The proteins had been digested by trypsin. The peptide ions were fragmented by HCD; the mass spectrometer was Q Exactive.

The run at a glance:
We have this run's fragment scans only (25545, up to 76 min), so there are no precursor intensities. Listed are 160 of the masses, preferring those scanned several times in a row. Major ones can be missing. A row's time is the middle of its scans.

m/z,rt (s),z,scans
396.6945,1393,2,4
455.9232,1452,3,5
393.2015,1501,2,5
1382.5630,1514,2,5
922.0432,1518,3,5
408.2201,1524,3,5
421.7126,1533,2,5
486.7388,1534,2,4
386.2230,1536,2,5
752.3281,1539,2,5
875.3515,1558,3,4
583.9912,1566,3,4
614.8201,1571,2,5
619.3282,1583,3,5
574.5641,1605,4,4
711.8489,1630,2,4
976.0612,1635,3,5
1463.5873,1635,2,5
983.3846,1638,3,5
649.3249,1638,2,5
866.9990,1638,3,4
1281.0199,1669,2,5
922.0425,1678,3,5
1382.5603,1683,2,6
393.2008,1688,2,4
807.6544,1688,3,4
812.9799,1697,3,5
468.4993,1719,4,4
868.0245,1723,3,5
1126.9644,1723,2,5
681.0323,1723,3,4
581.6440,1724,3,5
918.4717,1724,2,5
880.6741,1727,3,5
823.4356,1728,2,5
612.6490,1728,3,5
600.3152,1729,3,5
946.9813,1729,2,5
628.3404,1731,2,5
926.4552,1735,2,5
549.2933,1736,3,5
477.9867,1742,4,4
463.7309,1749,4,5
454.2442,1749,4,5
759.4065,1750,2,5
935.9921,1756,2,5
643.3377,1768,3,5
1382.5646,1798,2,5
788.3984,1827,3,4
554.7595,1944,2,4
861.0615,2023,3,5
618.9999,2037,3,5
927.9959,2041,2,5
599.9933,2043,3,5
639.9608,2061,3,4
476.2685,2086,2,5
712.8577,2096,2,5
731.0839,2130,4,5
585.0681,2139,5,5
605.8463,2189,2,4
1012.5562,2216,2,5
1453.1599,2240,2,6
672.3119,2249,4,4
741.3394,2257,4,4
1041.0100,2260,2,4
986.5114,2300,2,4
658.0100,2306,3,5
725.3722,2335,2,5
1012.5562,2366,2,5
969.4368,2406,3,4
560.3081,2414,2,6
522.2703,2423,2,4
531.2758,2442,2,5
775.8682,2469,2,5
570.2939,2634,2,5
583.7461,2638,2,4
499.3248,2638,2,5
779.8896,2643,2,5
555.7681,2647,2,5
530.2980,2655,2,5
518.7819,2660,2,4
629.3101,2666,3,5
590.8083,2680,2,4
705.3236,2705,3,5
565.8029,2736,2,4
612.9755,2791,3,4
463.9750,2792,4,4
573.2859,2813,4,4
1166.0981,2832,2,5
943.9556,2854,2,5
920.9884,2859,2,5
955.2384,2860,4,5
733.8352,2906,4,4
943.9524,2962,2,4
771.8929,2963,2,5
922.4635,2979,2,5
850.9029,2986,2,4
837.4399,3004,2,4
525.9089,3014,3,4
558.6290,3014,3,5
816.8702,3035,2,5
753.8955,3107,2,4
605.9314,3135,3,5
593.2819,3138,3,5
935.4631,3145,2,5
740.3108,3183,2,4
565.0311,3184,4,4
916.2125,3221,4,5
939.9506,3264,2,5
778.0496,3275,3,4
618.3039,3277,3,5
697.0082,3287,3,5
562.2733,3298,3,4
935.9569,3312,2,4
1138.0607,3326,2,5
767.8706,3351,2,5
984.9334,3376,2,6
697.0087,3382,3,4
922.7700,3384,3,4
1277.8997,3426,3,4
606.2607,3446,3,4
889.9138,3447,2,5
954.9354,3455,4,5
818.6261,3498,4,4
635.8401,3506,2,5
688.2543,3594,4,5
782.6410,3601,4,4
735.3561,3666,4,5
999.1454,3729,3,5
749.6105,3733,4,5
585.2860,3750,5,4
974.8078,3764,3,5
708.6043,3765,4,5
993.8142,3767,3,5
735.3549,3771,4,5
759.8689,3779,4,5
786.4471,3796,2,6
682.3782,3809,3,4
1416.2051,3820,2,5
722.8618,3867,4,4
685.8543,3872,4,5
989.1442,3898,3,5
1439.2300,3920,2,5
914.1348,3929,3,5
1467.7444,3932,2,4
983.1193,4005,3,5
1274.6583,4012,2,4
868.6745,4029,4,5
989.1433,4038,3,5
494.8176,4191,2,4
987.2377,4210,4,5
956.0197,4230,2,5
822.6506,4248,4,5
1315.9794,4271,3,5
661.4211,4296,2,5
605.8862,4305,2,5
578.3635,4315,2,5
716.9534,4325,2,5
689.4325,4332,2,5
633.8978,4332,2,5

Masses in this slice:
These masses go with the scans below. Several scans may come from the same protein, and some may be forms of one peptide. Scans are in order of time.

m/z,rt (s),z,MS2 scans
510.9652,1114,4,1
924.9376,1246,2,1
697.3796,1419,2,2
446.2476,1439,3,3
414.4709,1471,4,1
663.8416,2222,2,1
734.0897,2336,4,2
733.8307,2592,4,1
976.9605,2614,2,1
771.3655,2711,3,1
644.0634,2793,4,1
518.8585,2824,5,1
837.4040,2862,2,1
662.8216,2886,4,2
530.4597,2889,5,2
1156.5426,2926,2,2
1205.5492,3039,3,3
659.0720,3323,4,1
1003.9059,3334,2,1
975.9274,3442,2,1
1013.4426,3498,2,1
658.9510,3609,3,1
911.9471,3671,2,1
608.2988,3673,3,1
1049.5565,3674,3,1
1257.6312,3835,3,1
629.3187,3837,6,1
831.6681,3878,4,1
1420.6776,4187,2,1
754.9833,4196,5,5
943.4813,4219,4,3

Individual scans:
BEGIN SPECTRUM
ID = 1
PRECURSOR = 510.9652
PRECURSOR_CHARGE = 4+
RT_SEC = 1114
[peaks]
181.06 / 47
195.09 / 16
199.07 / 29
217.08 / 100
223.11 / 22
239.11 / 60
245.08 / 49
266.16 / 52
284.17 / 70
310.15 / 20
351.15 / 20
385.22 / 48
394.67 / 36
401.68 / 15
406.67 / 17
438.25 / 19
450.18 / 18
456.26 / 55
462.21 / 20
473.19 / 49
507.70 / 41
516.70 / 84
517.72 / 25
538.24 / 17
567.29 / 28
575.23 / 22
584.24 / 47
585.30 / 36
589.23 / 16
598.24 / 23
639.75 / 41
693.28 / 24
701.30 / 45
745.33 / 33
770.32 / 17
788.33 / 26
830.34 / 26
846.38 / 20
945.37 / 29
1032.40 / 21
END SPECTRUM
Leading candidate: DEYERHN[Deamidated]SYTC[Carbamidomethyl]EATHK 95%
Annotated peaks:
217.08  a2
239.11  int(TH)
245.08  b2
266.16  y2-18
284.17  y2
310.15  int(ATH)
385.22  y3
406.67  b6-18^2
438.25  y4-18
456.26  y4
473.19  b7^2
507.70  b8-18^2
516.70  b8^2
538.24  int(ERHN[Deamidated])
567.29  y5-18
585.30  y5
589.23  b9-18^2
598.24  b9^2
639.75  b10-18^2
693.28  b5
745.33  y6
830.34  b6
846.38  y7
945.37  b7
1032.40  b8

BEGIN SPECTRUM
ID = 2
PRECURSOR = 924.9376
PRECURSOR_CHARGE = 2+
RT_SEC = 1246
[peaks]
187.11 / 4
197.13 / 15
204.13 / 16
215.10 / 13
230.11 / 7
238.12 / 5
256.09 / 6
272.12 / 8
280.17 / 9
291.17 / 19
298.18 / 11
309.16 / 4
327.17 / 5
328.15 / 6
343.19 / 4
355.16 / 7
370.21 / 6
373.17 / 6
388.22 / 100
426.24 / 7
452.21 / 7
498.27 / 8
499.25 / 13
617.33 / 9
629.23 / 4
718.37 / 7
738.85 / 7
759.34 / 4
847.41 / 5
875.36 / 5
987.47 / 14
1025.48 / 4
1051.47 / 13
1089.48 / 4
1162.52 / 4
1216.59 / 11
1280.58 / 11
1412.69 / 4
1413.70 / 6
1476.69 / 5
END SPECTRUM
Leading candidate: no peptide assigned

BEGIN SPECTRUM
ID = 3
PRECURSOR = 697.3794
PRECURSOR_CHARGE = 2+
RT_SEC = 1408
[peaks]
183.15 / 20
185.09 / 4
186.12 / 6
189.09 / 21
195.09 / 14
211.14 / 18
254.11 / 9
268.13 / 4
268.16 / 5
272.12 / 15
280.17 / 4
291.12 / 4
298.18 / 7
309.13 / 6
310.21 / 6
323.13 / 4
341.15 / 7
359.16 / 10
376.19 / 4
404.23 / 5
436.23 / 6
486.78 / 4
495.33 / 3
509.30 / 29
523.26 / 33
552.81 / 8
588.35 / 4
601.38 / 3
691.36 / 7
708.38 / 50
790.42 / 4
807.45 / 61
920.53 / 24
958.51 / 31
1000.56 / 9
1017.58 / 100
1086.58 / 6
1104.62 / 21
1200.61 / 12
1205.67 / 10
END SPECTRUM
Leading candidate: TSTSPIVK[Carbamidomethyl]SFNR 90%
Annotated peaks:
183.15  int(PI-28)
185.09  int(SP)
189.09  b2
211.14  int(PI)
272.12  b3-18
280.17  int(SPI-18)
298.18  int(SPI)
310.21  int(PIV)
359.16  b4-18
404.23  y6^2
436.23  y3
495.33  int(PIVK[Carbamidomethyl])
509.30  y8^2
523.26  y4
552.81  y9^2
691.36  y5-17
708.38  y5
790.42  y6-17
807.45  y6
920.53  y7
958.51  b9
1000.56  y8-17
1017.58  y8
1104.62  y9
1205.67  y10

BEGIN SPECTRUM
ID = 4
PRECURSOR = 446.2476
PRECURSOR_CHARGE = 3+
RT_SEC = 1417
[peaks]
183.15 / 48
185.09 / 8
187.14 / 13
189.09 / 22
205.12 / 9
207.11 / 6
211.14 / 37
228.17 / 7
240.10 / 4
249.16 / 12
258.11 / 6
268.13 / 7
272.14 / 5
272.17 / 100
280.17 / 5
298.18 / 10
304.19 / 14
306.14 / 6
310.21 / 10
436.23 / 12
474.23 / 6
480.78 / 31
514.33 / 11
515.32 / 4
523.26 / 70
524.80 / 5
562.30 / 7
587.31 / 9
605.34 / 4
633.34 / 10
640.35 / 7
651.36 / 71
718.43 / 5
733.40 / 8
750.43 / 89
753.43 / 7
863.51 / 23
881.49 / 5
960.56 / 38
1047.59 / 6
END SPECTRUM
Relative to scan 3, the neutral mass is about 57.02 Da lighter. The peaks in common include scan 3's b2, y3 and y4. Shifted by that mass, divided by the ion's charge: scan 3's y5 to 651.36, y6 to 750.43, y7 to 863.51, y8 to 960.56, y8^2 to 480.78.
Leading candidate: TSTSPIVKSFNR 99%
Annotated peaks:
183.15  int(PI-28)
185.09  int(SP)
189.09  b2
211.14  int(PI)
228.17  int(VK)
272.14  y2-17
280.17  int(SPI-18)
298.18  int(SPI)
310.21  int(PIV)
436.23  y3
480.78  y8^2
523.26  y4
651.36  y5
733.40  y6-17
750.43  y6
863.51  y7
960.56  y8
1047.59  y9

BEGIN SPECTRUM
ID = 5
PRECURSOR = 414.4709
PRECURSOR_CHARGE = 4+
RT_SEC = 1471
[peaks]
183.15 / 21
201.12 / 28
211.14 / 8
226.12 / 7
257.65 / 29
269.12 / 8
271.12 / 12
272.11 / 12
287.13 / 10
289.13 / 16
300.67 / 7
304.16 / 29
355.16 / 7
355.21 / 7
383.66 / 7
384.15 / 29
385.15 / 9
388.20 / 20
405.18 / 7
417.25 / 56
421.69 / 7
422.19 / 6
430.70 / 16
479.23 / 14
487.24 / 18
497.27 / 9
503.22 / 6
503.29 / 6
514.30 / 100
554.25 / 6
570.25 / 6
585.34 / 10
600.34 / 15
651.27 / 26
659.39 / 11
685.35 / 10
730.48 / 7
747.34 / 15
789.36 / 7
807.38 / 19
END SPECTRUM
Leading candidate: C[Carbamidomethyl]KVN[Deamidated]NKDLPAPIER 75%; else C[Carbamidomethyl]KVNN[Deamidated]KDLPAPIER 20%
Annotated peaks for the leading candidate:
183.15  int(LP-28)
211.14  int(LP)
257.65  y4^2
271.12  b2-18
272.11  b2-17
287.13  y2-17
289.13  b2
304.16  y2
388.20  b3
417.25  y3
421.69  b7-18^2
422.19  b7-17^2
430.70  b7^2
487.24  b8^2
497.27  y4-17
503.22  b4
514.30  y4
585.34  y5

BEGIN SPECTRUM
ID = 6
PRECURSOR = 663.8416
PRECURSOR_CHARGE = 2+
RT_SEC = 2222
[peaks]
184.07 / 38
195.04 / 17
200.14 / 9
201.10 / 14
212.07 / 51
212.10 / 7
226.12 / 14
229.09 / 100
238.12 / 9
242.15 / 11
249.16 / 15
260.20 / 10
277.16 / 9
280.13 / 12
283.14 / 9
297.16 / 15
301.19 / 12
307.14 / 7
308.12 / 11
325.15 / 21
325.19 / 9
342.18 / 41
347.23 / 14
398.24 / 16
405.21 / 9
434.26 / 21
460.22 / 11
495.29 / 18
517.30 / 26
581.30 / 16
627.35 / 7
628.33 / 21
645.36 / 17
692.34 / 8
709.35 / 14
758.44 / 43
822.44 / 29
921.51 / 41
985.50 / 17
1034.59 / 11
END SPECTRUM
Leading candidate: NNLYLQM[Oxidation]SSLK 99%
Annotated peaks:
201.10  a2
212.07  b2-17
229.09  b2
242.15  int(LQ)
249.16  int(LY-28)
260.20  y2
277.16  int(LY)
325.15  b3-17
342.18  b3
347.23  y3
405.21  int(YLQ)
434.26  y4
517.30  y5-64
581.30  y5
645.36  y6-64
709.35  y6
758.44  y7-64
822.44  y7
921.51  y8-64
985.50  y8
1034.59  y9-64

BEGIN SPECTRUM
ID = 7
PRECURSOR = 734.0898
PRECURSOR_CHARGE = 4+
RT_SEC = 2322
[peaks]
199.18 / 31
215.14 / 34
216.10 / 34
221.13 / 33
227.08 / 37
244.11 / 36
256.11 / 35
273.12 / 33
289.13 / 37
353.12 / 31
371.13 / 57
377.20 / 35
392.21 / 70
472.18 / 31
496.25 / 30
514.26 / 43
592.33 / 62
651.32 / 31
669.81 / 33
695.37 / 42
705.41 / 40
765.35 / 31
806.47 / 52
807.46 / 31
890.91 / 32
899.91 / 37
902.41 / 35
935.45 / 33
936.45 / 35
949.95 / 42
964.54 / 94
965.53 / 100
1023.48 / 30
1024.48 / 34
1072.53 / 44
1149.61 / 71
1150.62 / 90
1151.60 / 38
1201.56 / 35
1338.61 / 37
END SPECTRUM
Leading candidate: AYYGNYGGYYFDYWGQGTTLTVSSAK picked at isotope +1 55%; else something else 45%
Annotated peaks:
392.21  y4
592.33  y6
705.41  y7
806.47  y8
964.54  y10
965.53  y10+i
1149.61  y12
1150.62  y12+i

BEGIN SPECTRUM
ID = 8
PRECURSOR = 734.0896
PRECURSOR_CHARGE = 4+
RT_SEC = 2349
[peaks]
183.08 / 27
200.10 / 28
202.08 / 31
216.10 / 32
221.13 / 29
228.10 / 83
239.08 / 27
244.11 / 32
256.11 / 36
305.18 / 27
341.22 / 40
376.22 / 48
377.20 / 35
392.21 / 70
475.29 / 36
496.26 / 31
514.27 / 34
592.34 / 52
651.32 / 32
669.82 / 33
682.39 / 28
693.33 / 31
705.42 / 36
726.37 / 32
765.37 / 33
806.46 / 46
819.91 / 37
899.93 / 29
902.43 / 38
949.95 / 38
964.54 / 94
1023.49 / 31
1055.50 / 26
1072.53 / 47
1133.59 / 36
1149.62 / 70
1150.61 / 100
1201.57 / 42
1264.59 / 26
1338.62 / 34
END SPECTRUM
Leading candidate: AYYGNYGGYYFDYWGQGTTLTVSSAK picked at isotope +1 85%; else something else 15%
Annotated peaks:
305.18  y3
392.21  y4
592.34  y6
705.42  y7
806.46  y8
964.54  y10
1149.62  y12
1150.61  y12+i

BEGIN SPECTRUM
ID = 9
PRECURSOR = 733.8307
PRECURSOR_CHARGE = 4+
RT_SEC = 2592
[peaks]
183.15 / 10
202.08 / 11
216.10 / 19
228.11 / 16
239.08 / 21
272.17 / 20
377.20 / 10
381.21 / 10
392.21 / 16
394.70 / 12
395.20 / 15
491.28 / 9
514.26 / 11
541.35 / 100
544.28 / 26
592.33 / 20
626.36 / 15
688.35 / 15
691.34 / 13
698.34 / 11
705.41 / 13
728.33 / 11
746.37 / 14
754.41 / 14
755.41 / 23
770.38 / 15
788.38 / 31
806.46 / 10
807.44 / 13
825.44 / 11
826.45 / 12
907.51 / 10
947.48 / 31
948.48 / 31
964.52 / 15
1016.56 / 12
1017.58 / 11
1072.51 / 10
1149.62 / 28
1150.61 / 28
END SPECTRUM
Leading candidate: AYYGNYGGYYFDYWGQGTTLTVSSAK 90%
Annotated peaks:
392.21  y4
491.28  y5
592.33  y6
705.41  y7
806.46  y8
907.51  y9
964.52  y10
1072.51  y19^2
1149.62  y12

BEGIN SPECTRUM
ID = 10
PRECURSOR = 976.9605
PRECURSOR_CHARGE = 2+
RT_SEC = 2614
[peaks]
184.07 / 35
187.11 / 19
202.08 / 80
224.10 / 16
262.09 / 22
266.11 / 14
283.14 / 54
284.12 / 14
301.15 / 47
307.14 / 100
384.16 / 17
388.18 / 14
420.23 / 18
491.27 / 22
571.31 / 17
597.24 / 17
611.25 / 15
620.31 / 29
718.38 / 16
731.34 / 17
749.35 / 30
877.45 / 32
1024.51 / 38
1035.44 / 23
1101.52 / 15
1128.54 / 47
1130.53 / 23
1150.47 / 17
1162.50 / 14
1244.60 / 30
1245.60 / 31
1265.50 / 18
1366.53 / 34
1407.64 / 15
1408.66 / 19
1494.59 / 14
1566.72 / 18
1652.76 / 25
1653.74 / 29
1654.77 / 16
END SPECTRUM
Leading candidate: NSVSGTYGYFKEEALC[Carbamidomethyl]K 99%
Annotated peaks:
184.07  b2-18
187.11  int(SV)
202.08  b2
283.14  b3-18
284.12  b3-17
301.15  b3
307.14  y2
384.16  int(YGY)
388.18  b4
420.23  y3
491.27  y4
620.31  y5
731.34  y6-18
749.35  y6
877.45  y7
1024.51  y8
1244.60  y10
1245.60  y10+i
1407.64  y11
1408.66  y11+i
1652.76  y14

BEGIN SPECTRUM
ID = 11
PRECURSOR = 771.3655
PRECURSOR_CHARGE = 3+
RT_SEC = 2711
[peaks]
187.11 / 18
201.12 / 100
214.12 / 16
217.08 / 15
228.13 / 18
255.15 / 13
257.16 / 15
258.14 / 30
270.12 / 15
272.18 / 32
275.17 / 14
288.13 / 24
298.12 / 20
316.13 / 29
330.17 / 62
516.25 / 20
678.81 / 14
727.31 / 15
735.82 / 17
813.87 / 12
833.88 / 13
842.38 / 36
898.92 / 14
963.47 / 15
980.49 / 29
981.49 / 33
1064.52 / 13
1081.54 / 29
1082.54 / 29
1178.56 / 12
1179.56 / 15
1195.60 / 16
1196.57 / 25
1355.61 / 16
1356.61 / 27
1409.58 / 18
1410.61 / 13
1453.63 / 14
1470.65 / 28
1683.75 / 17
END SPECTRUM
Leading candidate: SLEWIGGINPNNDITNYNQK plus a sodium ion in place of a proton (+21.982 Da), site not determined 40%; else something else 60%
Annotated peaks:
201.12  b2
228.13  int(IGG)
257.16  y2-18
258.14  y2-17
275.17  y2
330.17  b3
516.25  b4
813.87  y14^2
833.88  y15-17^2
842.38  y15^2
898.92  y16^2
1683.75  y15

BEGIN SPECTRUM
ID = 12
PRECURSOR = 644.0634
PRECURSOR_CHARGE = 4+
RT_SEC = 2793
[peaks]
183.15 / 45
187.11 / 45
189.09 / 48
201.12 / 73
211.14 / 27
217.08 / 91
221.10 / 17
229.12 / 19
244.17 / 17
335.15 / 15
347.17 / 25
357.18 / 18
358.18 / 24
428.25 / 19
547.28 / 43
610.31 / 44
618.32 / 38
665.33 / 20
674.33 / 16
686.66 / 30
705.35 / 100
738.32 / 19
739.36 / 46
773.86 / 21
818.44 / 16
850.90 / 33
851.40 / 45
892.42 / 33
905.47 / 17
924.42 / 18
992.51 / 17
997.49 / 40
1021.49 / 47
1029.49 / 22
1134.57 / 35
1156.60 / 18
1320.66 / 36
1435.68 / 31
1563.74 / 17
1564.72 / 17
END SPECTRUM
Leading candidate: SVSELPIM[Oxidation]HQDWLN[Ammonia-loss]GKEFKC[Carbamidomethyl]R 70%; else something else 30%
Annotated peaks:
187.11  b2
335.15  y2
358.18  int(PIM[Oxidation])
610.31  y4
686.66  y16^3
738.32  int(PIM[Oxidation]HQD)
739.36  y5
773.86  y12-17^2
850.90  y13^2
851.40  y13^2+i
892.42  y14-64^2
924.42  y14^2
997.49  y16-64^2
1021.49  y8
1029.49  y16^2
1134.57  y9
1320.66  y10
1435.68  y11
1563.74  y12

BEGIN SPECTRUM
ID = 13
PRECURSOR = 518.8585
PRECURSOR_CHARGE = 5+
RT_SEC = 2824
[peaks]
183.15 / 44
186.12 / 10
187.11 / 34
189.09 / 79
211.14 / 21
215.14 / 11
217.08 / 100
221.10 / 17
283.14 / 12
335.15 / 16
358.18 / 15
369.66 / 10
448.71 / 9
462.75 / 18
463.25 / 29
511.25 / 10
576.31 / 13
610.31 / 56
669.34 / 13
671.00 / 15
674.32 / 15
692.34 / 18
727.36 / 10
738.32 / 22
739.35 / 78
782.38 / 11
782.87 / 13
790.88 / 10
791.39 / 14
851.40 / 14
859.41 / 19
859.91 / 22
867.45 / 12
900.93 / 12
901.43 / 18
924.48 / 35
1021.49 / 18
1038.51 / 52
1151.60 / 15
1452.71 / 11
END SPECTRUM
Leading candidate: SVSELPIM[Oxidation]HQDWLNGKEFKC[Carbamidomethyl]R 99%
Annotated peaks:
183.15  int(LP-28)
186.12  int(GK)
187.11  b2
189.09  int(SE-28)
211.14  int(LP)
217.08  int(SE)
335.15  y2
358.18  int(PIM[Oxidation])
463.25  y3
511.25  y8-17^2
576.31  y9^2
610.31  y4
669.34  y10^2
692.34  y16^3
738.32  int(PIM[Oxidation]HQD)
739.35  y5
782.38  y12-17^2
782.87  y12-17^2+i
790.88  y12^2
791.39  y12^2+i
859.41  y13^2
859.91  y13^2+i
867.45  y6
924.48  y7
1021.49  y8-17
1038.51  y8
1151.60  y9
1452.71  y11

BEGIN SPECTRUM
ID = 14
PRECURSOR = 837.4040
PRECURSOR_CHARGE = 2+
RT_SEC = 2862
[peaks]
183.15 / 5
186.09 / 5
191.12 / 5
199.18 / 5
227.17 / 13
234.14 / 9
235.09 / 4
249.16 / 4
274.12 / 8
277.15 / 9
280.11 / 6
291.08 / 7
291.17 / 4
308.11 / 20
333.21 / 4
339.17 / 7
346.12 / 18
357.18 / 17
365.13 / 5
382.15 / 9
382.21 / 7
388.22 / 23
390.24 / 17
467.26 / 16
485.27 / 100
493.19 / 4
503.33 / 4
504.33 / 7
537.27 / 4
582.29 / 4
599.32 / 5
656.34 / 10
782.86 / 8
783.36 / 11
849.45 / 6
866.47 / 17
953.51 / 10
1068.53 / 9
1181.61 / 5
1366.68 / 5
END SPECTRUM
Leading candidate: FC[Carbamidomethyl]GQLDSPLGNPPGSK 99%
Annotated peaks:
186.09  int(GQ)
234.14  y2
280.11  a2
291.17  y3
308.11  b2
339.17  int(PPGS)
346.12  int(C[Carbamidomethyl]GQ)
357.18  int(QLD)
365.13  b3
382.21  int(PLGN)
388.22  y4
467.26  y5-18
485.27  y5
493.19  b4
582.29  y6-17
599.32  y6
656.34  y7
849.45  y9-17
866.47  y9
953.51  y10
1068.53  y11
1181.61  y12

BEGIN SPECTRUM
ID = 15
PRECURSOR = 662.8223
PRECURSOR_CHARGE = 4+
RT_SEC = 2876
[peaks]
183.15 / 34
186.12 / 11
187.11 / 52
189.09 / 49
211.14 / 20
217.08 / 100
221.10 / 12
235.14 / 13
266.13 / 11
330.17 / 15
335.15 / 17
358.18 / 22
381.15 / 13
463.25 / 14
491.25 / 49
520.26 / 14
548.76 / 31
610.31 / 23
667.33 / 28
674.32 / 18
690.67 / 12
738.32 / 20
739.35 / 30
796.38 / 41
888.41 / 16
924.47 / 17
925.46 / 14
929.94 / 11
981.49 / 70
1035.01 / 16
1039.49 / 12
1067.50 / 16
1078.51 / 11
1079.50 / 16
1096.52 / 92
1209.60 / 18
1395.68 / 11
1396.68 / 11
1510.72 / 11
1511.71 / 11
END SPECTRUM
Against scan 13, the neutral mass is about 58.00 Da heavier. Shared peaks include that scan's b2, y2, y3, y4 and y5. Moved by the same mass, divided by the ion's charge: that scan's y6 to 925.46, y8 to 1096.52, y9 to 1209.60, y11 to 1510.72, y13^2 to 888.41.
Leading candidate: SVSELPIM[Oxidation]HQDWLNGK[Carboxymethyl]EFKC[Carbamidomethyl]R 65%; else something else 35%
Annotated peaks:
187.11  b2
330.17  int(SEL)
335.15  y2
358.18  int(PIM[Oxidation])
381.15  int(HQD)
463.25  y3
548.76  y8^2
610.31  y4
738.32  int(PIM[Oxidation]HQD)
739.35  y5
888.41  y13^2
925.46  y6
1078.51  y8-18
1079.50  y8-17
1096.52  y8
1209.60  y9
1395.68  y10
1396.68  y10+i
1510.72  y11

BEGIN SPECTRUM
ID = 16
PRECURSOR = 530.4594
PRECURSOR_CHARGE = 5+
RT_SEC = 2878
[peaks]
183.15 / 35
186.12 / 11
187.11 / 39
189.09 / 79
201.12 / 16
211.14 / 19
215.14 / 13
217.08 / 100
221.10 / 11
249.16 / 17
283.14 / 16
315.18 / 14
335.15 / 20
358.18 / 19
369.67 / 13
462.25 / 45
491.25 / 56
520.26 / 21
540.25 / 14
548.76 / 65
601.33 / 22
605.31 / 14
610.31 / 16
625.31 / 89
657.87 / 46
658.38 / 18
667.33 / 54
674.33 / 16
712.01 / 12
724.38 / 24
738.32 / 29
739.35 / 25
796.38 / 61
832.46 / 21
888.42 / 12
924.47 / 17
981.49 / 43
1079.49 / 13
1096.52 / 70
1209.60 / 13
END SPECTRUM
Leading candidate: SVSELPIM[Oxidation]HQDWLNGK[Carboxymethyl]EFKC[Carbamidomethyl]R 30%; else something else 70%
Annotated peaks:
187.11  b2
335.15  y2
358.18  int(PIM[Oxidation])
540.25  y8-17^2
548.76  y8^2
605.31  y9^2
610.31  y4
738.32  int(PIM[Oxidation]HQD)
739.35  y5
888.42  y13^2
1079.49  y8-17
1096.52  y8
1209.60  y9

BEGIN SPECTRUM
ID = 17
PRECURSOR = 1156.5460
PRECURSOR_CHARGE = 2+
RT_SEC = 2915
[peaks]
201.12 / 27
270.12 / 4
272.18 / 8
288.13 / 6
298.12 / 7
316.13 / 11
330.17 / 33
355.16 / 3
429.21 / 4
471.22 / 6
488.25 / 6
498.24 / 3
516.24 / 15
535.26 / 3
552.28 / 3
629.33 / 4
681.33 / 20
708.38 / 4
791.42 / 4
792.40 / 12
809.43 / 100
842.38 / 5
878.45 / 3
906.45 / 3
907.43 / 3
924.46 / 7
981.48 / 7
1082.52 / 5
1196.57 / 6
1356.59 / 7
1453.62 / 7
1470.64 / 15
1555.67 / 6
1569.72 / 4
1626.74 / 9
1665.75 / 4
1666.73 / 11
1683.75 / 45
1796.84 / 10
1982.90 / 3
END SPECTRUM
Leading candidate: SLEWIGGINPNNDITNYNQK and a sodium ion in place of a proton (+21.982 Da), position not fixed by the fragments 40%; else something else 60%
Annotated peaks:
201.12  b2
330.17  b3
429.21  int(LEW)
488.25  a4
498.24  b4-18
516.24  b4
552.28  y4
629.33  b5
842.38  y15^2
1569.72  y13
1626.74  y14
1665.75  y15-18
1666.73  y15-17
1683.75  y15
1796.84  y16
1982.90  y17

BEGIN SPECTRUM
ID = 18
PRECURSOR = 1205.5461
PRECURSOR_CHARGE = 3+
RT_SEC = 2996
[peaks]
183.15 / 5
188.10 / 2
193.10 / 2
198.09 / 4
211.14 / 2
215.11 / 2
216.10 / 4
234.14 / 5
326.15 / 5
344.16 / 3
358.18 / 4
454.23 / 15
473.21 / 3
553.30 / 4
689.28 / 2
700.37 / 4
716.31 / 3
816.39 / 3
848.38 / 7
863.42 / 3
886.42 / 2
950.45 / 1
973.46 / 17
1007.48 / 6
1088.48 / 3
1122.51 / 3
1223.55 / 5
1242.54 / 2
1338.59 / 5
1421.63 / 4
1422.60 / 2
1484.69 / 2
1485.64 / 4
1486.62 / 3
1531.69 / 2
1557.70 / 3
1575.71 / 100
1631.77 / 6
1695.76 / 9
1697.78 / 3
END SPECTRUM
Leading candidate: GKATLTAEKSSSTAYM[Oxidation]QLSSLTSEDSAVYFC[Carbamidomethyl]AR plus a calcium ion in place of two protons (+37.947 Da), site not determined 40%; else something else 60%
Annotated peaks:
716.31  y5
886.42  y7
973.46  y8
1007.48  b10-18
1088.48  y9
1122.51  y19^2
1486.62  y26^2
1531.69  b29^2

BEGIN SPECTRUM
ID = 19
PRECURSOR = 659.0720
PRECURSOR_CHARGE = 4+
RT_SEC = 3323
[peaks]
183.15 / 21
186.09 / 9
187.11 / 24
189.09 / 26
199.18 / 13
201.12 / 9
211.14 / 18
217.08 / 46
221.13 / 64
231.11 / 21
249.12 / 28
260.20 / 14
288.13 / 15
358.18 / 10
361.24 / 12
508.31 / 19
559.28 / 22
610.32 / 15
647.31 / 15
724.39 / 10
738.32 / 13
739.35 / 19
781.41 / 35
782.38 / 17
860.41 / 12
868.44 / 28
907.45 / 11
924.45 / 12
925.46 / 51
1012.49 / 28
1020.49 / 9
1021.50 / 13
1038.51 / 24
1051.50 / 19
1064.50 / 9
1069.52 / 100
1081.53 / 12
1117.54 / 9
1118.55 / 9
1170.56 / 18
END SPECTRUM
Leading candidate: SVSELPIM[Oxidation]HQDWLNGK[Carbamyl]EFKC[Carbamidomethyl]R 15%; else [Carbamyl]-SVSELPIM[Oxidation]HQDWLNGKEFKC[Carbamidomethyl]R 10%; else something else 75%
Annotated peaks for the leading candidate:
187.11  b2
610.32  y4
739.35  y5
1012.49  b17^2
1064.50  y8-17
1081.53  y8

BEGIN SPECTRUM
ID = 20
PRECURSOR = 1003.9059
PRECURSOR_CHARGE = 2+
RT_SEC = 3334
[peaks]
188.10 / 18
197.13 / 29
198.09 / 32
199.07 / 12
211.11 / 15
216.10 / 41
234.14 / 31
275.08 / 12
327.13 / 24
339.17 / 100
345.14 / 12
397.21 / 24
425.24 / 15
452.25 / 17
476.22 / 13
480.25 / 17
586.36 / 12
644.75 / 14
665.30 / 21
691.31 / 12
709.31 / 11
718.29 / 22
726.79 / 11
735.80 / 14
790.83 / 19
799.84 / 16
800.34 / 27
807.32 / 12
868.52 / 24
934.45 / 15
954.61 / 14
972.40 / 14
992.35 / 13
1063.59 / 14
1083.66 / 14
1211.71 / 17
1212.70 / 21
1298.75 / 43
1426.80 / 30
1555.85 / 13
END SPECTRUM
Leading candidate: NTEPVLDSDGSYFM[Oxidation]YSK, carrying a calcium ion in place of two protons (+37.947 Da) at an undetermined site 40%; else something else 60%
Annotated peaks:
188.10  a2
198.09  b2-18
199.07  b2-17
216.10  b2
234.14  y2
327.13  b3-18
345.14  b3
397.21  y3
425.24  int(PVLD)
480.25  y4-64
691.31  y5
992.35  b9-17

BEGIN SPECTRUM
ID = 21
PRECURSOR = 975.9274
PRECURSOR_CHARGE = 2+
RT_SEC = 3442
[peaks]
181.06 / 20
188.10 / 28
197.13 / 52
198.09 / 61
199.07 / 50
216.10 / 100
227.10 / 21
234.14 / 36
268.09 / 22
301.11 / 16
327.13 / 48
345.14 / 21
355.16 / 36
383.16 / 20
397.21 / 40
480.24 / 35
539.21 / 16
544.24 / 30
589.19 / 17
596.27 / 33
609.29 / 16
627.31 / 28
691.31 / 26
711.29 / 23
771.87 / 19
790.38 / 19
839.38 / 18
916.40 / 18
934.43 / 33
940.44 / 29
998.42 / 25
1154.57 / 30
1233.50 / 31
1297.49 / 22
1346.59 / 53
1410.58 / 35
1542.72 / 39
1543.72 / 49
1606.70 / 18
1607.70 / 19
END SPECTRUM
Leading candidate: NTEPVLDSD[Dehydrated]GSYFM[Oxidation]YSK 45%; else NTEPVLD[Dehydrated]SDGSYFM[Oxidation]YSK 35%; else NTEPVLDS[Dehydrated]DGSYFM[Oxidation]YSK 10%
Annotated peaks for the leading candidate:
188.10  a2
197.13  int(PV)
198.09  b2-18
199.07  b2-17
216.10  b2
227.10  int(EP)
234.14  y2
327.13  b3-18
345.14  b3
397.21  y3
480.24  y4-64
544.24  y4
609.29  int(PVLDSD[Dehydrated])
627.31  y5-64
691.31  y5
790.38  y6-64
839.38  b8-17
934.43  y8-64
998.42  y8
1233.50  y11-64
1297.49  y11
1346.59  y12-64
1410.58  y12
1606.70  y14
1607.70  y14+i

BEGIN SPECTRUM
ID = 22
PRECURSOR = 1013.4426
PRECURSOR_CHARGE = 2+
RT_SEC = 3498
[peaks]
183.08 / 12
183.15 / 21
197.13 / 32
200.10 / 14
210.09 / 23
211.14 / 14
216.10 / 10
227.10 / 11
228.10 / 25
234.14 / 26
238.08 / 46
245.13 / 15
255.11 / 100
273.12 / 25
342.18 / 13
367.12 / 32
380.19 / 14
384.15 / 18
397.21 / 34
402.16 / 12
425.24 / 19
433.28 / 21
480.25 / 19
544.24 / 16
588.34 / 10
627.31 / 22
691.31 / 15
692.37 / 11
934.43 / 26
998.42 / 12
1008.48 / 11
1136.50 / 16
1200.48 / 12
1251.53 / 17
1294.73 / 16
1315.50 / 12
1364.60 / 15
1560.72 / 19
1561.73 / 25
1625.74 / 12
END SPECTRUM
Leading candidate: [Carbamidomethyl]-NTEPVLDSDGSYFM[Oxidation]YSK 70%; else something else 30%
Annotated peaks:
234.14  y2
245.13  a2
255.11  b2-18
273.12  b2
384.15  b3-18
397.21  y3
402.16  b3
425.24  int(PVLD)
480.25  y4-64
544.24  y4
627.31  y5-64
691.31  y5
934.43  y8-64
998.42  y8
1200.48  y10
1315.50  y11
1364.60  y12-64
1560.72  y14-64
1561.73  y14-64+i

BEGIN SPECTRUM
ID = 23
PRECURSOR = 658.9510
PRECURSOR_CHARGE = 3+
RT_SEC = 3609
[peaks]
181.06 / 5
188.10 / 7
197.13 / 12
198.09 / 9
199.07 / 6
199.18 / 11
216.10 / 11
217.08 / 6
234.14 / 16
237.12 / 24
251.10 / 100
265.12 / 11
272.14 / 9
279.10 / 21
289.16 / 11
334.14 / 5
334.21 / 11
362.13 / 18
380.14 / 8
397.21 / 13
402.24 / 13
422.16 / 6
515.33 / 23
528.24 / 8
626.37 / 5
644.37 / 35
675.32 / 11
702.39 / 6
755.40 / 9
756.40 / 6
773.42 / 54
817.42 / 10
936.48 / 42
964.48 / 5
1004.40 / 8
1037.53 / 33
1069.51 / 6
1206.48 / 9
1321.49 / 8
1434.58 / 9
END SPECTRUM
Leading candidate: NTEPVLDSDGSYFMYSK, carrying a sodium ion in place of a proton (+21.982 Da) at an undetermined site 90%
Annotated peaks:
188.10  a2
198.09  b2-18
199.07  b2-17
216.10  b2
234.14  y2
397.21  y3
528.24  y4
675.32  y5
1206.48  y10
1321.49  y11
1434.58  y12

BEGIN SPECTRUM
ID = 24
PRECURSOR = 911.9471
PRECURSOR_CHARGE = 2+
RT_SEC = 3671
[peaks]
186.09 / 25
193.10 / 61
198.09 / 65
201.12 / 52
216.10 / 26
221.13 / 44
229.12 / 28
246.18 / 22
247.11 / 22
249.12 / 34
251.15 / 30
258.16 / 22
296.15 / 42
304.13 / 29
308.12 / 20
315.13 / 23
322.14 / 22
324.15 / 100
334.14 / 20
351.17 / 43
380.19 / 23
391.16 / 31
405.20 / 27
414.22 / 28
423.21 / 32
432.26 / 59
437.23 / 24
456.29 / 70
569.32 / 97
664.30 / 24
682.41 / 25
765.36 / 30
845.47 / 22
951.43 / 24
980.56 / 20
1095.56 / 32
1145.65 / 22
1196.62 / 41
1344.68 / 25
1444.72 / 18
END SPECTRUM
Leading candidate: ASGYTFTSYYIHWVK 99%
Annotated peaks:
198.09  b3-18
216.10  b3
246.18  y2
304.13  int(GYT-18)
308.12  int(SGY)
322.14  int(GYT)
414.22  int(YIH)
423.21  int(HWV)
432.26  y3
437.23  int(IHW)
569.32  y4
682.41  y5
845.47  y6
1095.56  y8
1196.62  y9
1444.72  y11

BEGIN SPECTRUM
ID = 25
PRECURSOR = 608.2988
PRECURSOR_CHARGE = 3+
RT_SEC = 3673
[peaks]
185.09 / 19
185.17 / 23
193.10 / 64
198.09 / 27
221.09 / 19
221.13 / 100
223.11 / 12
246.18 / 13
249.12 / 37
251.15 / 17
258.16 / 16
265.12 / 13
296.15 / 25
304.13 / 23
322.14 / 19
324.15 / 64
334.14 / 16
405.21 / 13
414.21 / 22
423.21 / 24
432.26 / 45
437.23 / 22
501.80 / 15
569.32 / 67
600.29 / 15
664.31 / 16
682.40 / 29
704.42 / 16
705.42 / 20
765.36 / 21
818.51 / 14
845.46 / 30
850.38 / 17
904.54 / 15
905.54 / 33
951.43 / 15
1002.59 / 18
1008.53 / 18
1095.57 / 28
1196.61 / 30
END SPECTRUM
The same neutral mass as scan 24, in a different charge state and at about the same time. Shared peaks include scan 24's y2, y3, y4, y5, y6, y8 and y9.
Leading candidate: ASGYTFTSYYIHWVK 99%
Annotated peaks:
198.09  b3-18
246.18  y2
304.13  int(GYT-18)
322.14  int(GYT)
414.21  int(YIH)
432.26  y3
437.23  int(IHW)
569.32  y4
600.29  int(YIHW)
682.40  y5
845.46  y6
1008.53  y7
1095.57  y8
1196.61  y9

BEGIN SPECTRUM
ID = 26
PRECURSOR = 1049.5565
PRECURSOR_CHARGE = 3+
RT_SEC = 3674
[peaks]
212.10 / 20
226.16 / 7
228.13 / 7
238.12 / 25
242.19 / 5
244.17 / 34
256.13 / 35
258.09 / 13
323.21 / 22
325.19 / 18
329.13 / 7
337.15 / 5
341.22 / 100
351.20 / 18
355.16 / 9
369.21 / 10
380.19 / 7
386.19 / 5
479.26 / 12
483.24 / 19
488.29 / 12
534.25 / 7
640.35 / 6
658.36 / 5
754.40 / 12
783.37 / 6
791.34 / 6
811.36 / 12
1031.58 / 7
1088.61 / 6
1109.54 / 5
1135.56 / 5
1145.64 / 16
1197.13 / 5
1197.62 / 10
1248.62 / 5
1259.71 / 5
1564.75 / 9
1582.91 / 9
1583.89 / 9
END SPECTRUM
Leading candidate: GPTIKPC[Carbamidomethyl]PPC[Carbamidomethyl]KC[Carbamidomethyl]PAPNLLGGPSVFIFPPK 90%
Annotated peaks:
212.10  int(PN)
226.16  y2-18
228.13  a3
238.12  b3-18
242.19  int(IK)
244.17  y2
256.13  b3
258.09  int(PC[Carbamidomethyl])
323.21  y3-18
325.19  int(PNL)
329.13  int(C[Carbamidomethyl]PA)
341.22  y3
351.20  b4-18
369.21  b4
380.19  int(PAPN)
386.19  int(KPC[Carbamidomethyl])
483.24  int(KPC[Carbamidomethyl]P)
488.29  y4
754.40  b7
1088.61  y10
1145.64  y11
1197.13  y22^2
1564.75  b14
1582.91  y15

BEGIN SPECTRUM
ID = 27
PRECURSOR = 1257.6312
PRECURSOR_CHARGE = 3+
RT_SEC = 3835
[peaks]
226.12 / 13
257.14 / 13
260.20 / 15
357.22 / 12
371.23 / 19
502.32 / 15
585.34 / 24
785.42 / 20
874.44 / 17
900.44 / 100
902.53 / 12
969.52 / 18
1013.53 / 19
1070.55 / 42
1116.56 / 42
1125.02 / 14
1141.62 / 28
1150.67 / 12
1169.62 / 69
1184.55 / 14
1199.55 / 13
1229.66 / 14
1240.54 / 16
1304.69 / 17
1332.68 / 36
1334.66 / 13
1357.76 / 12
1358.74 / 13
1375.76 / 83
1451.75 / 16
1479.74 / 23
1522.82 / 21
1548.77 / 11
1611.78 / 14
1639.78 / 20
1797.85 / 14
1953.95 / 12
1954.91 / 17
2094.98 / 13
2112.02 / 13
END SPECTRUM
Leading candidate: ISRVEAEDLGVYYC[Carbamidomethyl]FQGSHFPYTFGGGTKLEIK picked at isotope +2 90%
Annotated peaks:
260.20  y2
357.22  b3
371.23  y3-18
502.32  y4
585.34  b5
785.42  b7
900.44  b8
902.53  y9
1013.53  b9
1070.55  b10
1141.62  a11
1169.62  b11
1304.69  a12
1332.68  b12

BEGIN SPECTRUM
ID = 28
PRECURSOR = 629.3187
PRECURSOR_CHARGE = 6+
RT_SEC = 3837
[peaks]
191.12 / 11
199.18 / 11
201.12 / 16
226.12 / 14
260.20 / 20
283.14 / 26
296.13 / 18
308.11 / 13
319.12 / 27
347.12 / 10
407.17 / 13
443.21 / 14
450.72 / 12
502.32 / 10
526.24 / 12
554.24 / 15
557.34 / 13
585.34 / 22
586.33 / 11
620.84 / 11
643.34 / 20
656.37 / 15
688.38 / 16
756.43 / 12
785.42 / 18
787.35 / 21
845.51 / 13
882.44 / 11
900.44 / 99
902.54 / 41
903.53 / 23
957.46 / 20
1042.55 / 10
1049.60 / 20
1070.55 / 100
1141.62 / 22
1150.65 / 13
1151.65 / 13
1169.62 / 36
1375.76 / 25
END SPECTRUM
Leading candidate: ISRVEAEDLGVYYC[Carbamidomethyl]FQGSHFPYTFGGGTKLEIK picked at isotope +2 90%
Annotated peaks:
201.12  b2
260.20  y2
308.11  int(C[Carbamidomethyl]F)
450.72  b8^2
502.32  y4
557.34  a5
585.34  b5
656.37  b6
785.42  b7
845.51  y8
882.44  b8-18
900.44  b8
1042.55  a10
1049.60  y10
1070.55  b10
1141.62  a11
1150.65  y11
1151.65  y11+i
1169.62  b11

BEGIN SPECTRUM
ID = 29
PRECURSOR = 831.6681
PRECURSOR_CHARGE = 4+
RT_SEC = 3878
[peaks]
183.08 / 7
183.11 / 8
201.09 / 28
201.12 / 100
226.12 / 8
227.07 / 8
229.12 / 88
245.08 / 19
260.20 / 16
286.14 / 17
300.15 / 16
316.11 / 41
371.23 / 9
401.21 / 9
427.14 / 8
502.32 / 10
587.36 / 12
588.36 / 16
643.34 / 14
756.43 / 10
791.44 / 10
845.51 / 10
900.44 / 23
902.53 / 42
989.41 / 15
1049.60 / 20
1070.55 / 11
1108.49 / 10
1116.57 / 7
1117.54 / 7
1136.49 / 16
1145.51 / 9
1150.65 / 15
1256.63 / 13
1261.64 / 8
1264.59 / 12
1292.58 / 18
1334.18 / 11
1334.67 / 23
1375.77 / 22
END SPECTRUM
Leading candidate: VEAEDLGVYFC[Carbamidomethyl]SQSTH[Carbamidomethyl]VPPTFGGGTKLEIK 25%; else VEAED[Carbamidomethyl]LGVYFC[Carbamidomethyl]SQSTHVPPTFGGGTKLEIK 5%; else something else 70%
Annotated peaks for the leading candidate:
183.08  int(EA-18)
201.09  int(EA)
201.12  a2
227.07  int(ED-18)
229.12  b2
245.08  int(ED)
260.20  y2
286.14  int(DLG)
300.15  b3
316.11  int(AED)
371.23  y3-18
502.32  y4
845.51  y8
902.53  y9
1049.60  y10
1150.65  y11
1334.18  y24^2
1334.67  y24^2+i

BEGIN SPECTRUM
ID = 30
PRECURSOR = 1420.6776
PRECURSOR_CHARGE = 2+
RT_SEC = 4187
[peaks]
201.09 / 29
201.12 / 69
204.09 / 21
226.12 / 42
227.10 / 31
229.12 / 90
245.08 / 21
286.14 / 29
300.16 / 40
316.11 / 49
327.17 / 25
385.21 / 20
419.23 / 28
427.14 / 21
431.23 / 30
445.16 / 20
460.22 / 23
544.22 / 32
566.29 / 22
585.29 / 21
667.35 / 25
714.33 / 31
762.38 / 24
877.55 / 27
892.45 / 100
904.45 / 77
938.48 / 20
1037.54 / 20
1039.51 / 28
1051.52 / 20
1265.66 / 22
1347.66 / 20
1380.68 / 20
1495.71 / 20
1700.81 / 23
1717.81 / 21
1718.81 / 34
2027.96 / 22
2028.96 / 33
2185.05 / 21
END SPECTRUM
Leading candidate: VEAEDLGVYFC[Carbamidomethyl]SQSTH[Carbamidomethyl]VPPTFGGGTK 35%; else something else 65%
Annotated peaks:
201.12  a2
229.12  b2
286.14  int(DLG)
300.16  b3
316.11  int(AED)
385.21  int(DLGV)
419.23  y5
445.16  int(EAED)
544.22  b5
566.29  y6
667.35  y7
714.33  b7
1717.81  y16
1718.81  y16+i
2027.96  y18
2028.96  y18+i

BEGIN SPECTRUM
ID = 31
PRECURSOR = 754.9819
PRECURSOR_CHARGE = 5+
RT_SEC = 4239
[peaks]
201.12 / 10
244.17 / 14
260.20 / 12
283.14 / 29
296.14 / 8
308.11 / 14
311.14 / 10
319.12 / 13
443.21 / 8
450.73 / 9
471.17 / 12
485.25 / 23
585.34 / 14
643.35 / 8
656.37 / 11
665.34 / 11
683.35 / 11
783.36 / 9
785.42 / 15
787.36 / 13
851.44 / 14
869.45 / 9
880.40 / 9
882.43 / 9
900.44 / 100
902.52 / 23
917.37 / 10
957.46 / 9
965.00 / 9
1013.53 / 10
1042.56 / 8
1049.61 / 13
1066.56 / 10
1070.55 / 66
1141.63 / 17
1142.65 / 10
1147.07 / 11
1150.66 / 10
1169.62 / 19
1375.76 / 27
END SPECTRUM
Leading candidate: ISRVEAEDLGVYYC[Carbamidomethyl]FQGSHFPYTFGGGTKLEIK picked at isotope +2 90%
Annotated peaks:
260.20  y2
308.11  int(C[Carbamidomethyl]F)
450.73  b8^2
471.17  int(YC[Carbamidomethyl]F)
585.34  b5
656.37  b6
785.42  b7
882.43  b8-18
900.44  b8
902.52  y9
1013.53  b9
1042.56  a10
1049.61  y10
1070.55  b10
1141.63  a11
1169.62  b11

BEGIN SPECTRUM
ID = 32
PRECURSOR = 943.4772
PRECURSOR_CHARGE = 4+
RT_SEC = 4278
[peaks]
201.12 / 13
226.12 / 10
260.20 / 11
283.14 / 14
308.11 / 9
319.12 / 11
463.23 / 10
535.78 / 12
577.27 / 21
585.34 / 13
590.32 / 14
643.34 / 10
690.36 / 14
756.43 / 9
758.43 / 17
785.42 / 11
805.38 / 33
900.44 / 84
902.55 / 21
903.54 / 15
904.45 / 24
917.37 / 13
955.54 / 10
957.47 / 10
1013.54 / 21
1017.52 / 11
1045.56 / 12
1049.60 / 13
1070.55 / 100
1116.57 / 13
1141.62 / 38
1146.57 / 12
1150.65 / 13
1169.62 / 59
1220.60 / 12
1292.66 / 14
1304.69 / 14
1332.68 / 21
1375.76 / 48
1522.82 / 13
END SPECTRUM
Leading candidate: ISRVEAEDLGVYYC[Carbamidomethyl]FQGSHFPYTFGGGTKLEIK picked at isotope +2 85%; else something else 15%
Annotated peaks:
201.12  b2
260.20  y2
308.11  int(C[Carbamidomethyl]F)
535.78  b10^2
585.34  b5
785.42  b7
900.44  b8
1013.54  b9
1049.60  y10
1070.55  b10
1141.62  a11
1150.65  y11
1169.62  b11
1304.69  a12
1332.68  b12

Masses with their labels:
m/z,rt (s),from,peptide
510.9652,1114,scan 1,DEYERHN[Deamidated]SYTC[Carbamidomethyl]EATHK
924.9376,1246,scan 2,unassigned
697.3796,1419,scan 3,TSTSPIVK[Carbamidomethyl]SFNR
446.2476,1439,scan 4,TSTSPIVKSFNR
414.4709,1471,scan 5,C[Carbamidomethyl]KVN[Deamidated]NKDLPAPIER (site uncertain)
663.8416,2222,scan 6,NNLYLQM[Oxidation]SSLK
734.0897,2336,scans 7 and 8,AYYGNYGGYYFDYWGQGTTLTVSSAK picked at isotope +1
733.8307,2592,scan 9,AYYGNYGGYYFDYWGQGTTLTVSSAK
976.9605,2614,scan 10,NSVSGTYGYFKEEALC[Carbamidomethyl]K
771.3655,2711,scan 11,SLEWIGGINPNNDITNYNQK with a sodium ion in place of a proton (+21.982 Da); the site is not settled (only a guess)
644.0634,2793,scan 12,SVSELPIM[Oxidation]HQDWLN[Ammonia-loss]GKEFKC[Carbamidomethyl]R (uncertain)
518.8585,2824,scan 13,SVSELPIM[Oxidation]HQDWLNGKEFKC[Carbamidomethyl]R
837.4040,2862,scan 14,FC[Carbamidomethyl]GQLDSPLGNPPGSK
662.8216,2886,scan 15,SVSELPIM[Oxidation]HQDWLNGK[Carboxymethyl]EFKC[Carbamidomethyl]R (uncertain)
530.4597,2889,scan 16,SVSELPIM[Oxidation]HQDWLNGK[Carboxymethyl]EFKC[Carbamidomethyl]R (only a guess)
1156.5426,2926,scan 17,SLEWIGGINPNNDITNYNQK with a sodium ion in place of a proton (+21.982 Da); the site is not settled (only a guess)
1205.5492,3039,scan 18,"GKATLTAEKSSSTAYM[Oxidation]QLSSLTSEDSAVYFC[Carbamidomethyl]AR and a calcium ion in place of two protons (+37.947 Da), position not fixed by the fragments (only a guess)"
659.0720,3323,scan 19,SVSELPIM[Oxidation]HQDWLNGK[Carbamyl]EFKC[Carbamidomethyl]R (only a guess)
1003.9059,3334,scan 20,"NTEPVLDSDGSYFM[Oxidation]YSK and a calcium ion in place of two protons (+37.947 Da), position not fixed by the fragments (only a guess)"
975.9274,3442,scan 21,NTEPVLDSD[Dehydrated]GSYFM[Oxidation]YSK (site uncertain)
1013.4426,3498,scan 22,[Carbamidomethyl]-NTEPVLDSDGSYFM[Oxidation]YSK (uncertain)
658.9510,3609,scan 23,NTEPVLDSDGSYFMYSK with a sodium ion in place of a proton (+21.982 Da) (unlocalised)
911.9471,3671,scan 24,ASGYTFTSYYIHWVK
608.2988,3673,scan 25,ASGYTFTSYYIHWVK
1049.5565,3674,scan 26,GPTIKPC[Carbamidomethyl]PPC[Carbamidomethyl]KC[Carbamidomethyl]PAPNLLGGPSVFIFPPK
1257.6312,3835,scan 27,ISRVEAEDLGVYYC[Carbamidomethyl]FQGSHFPYTFGGGTKLEIK picked at isotope +2
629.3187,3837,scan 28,ISRVEAEDLGVYYC[Carbamidomethyl]FQGSHFPYTFGGGTKLEIK picked at isotope +2
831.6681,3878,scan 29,VEAEDLGVYFC[Carbamidomethyl]SQSTH[Carbamidomethyl]VPPTFGGGTKLEIK (only a guess)
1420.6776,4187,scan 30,VEAEDLGVYFC[Carbamidomethyl]SQSTH[Carbamidomethyl]VPPTFGGGTK (only a guess)
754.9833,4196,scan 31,ISRVEAEDLGVYYC[Carbamidomethyl]FQGSHFPYTFGGGTKLEIK picked at isotope +2
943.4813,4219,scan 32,ISRVEAEDLGVYYC[Carbamidomethyl]FQGSHFPYTFGGGTKLEIK picked at isotope +2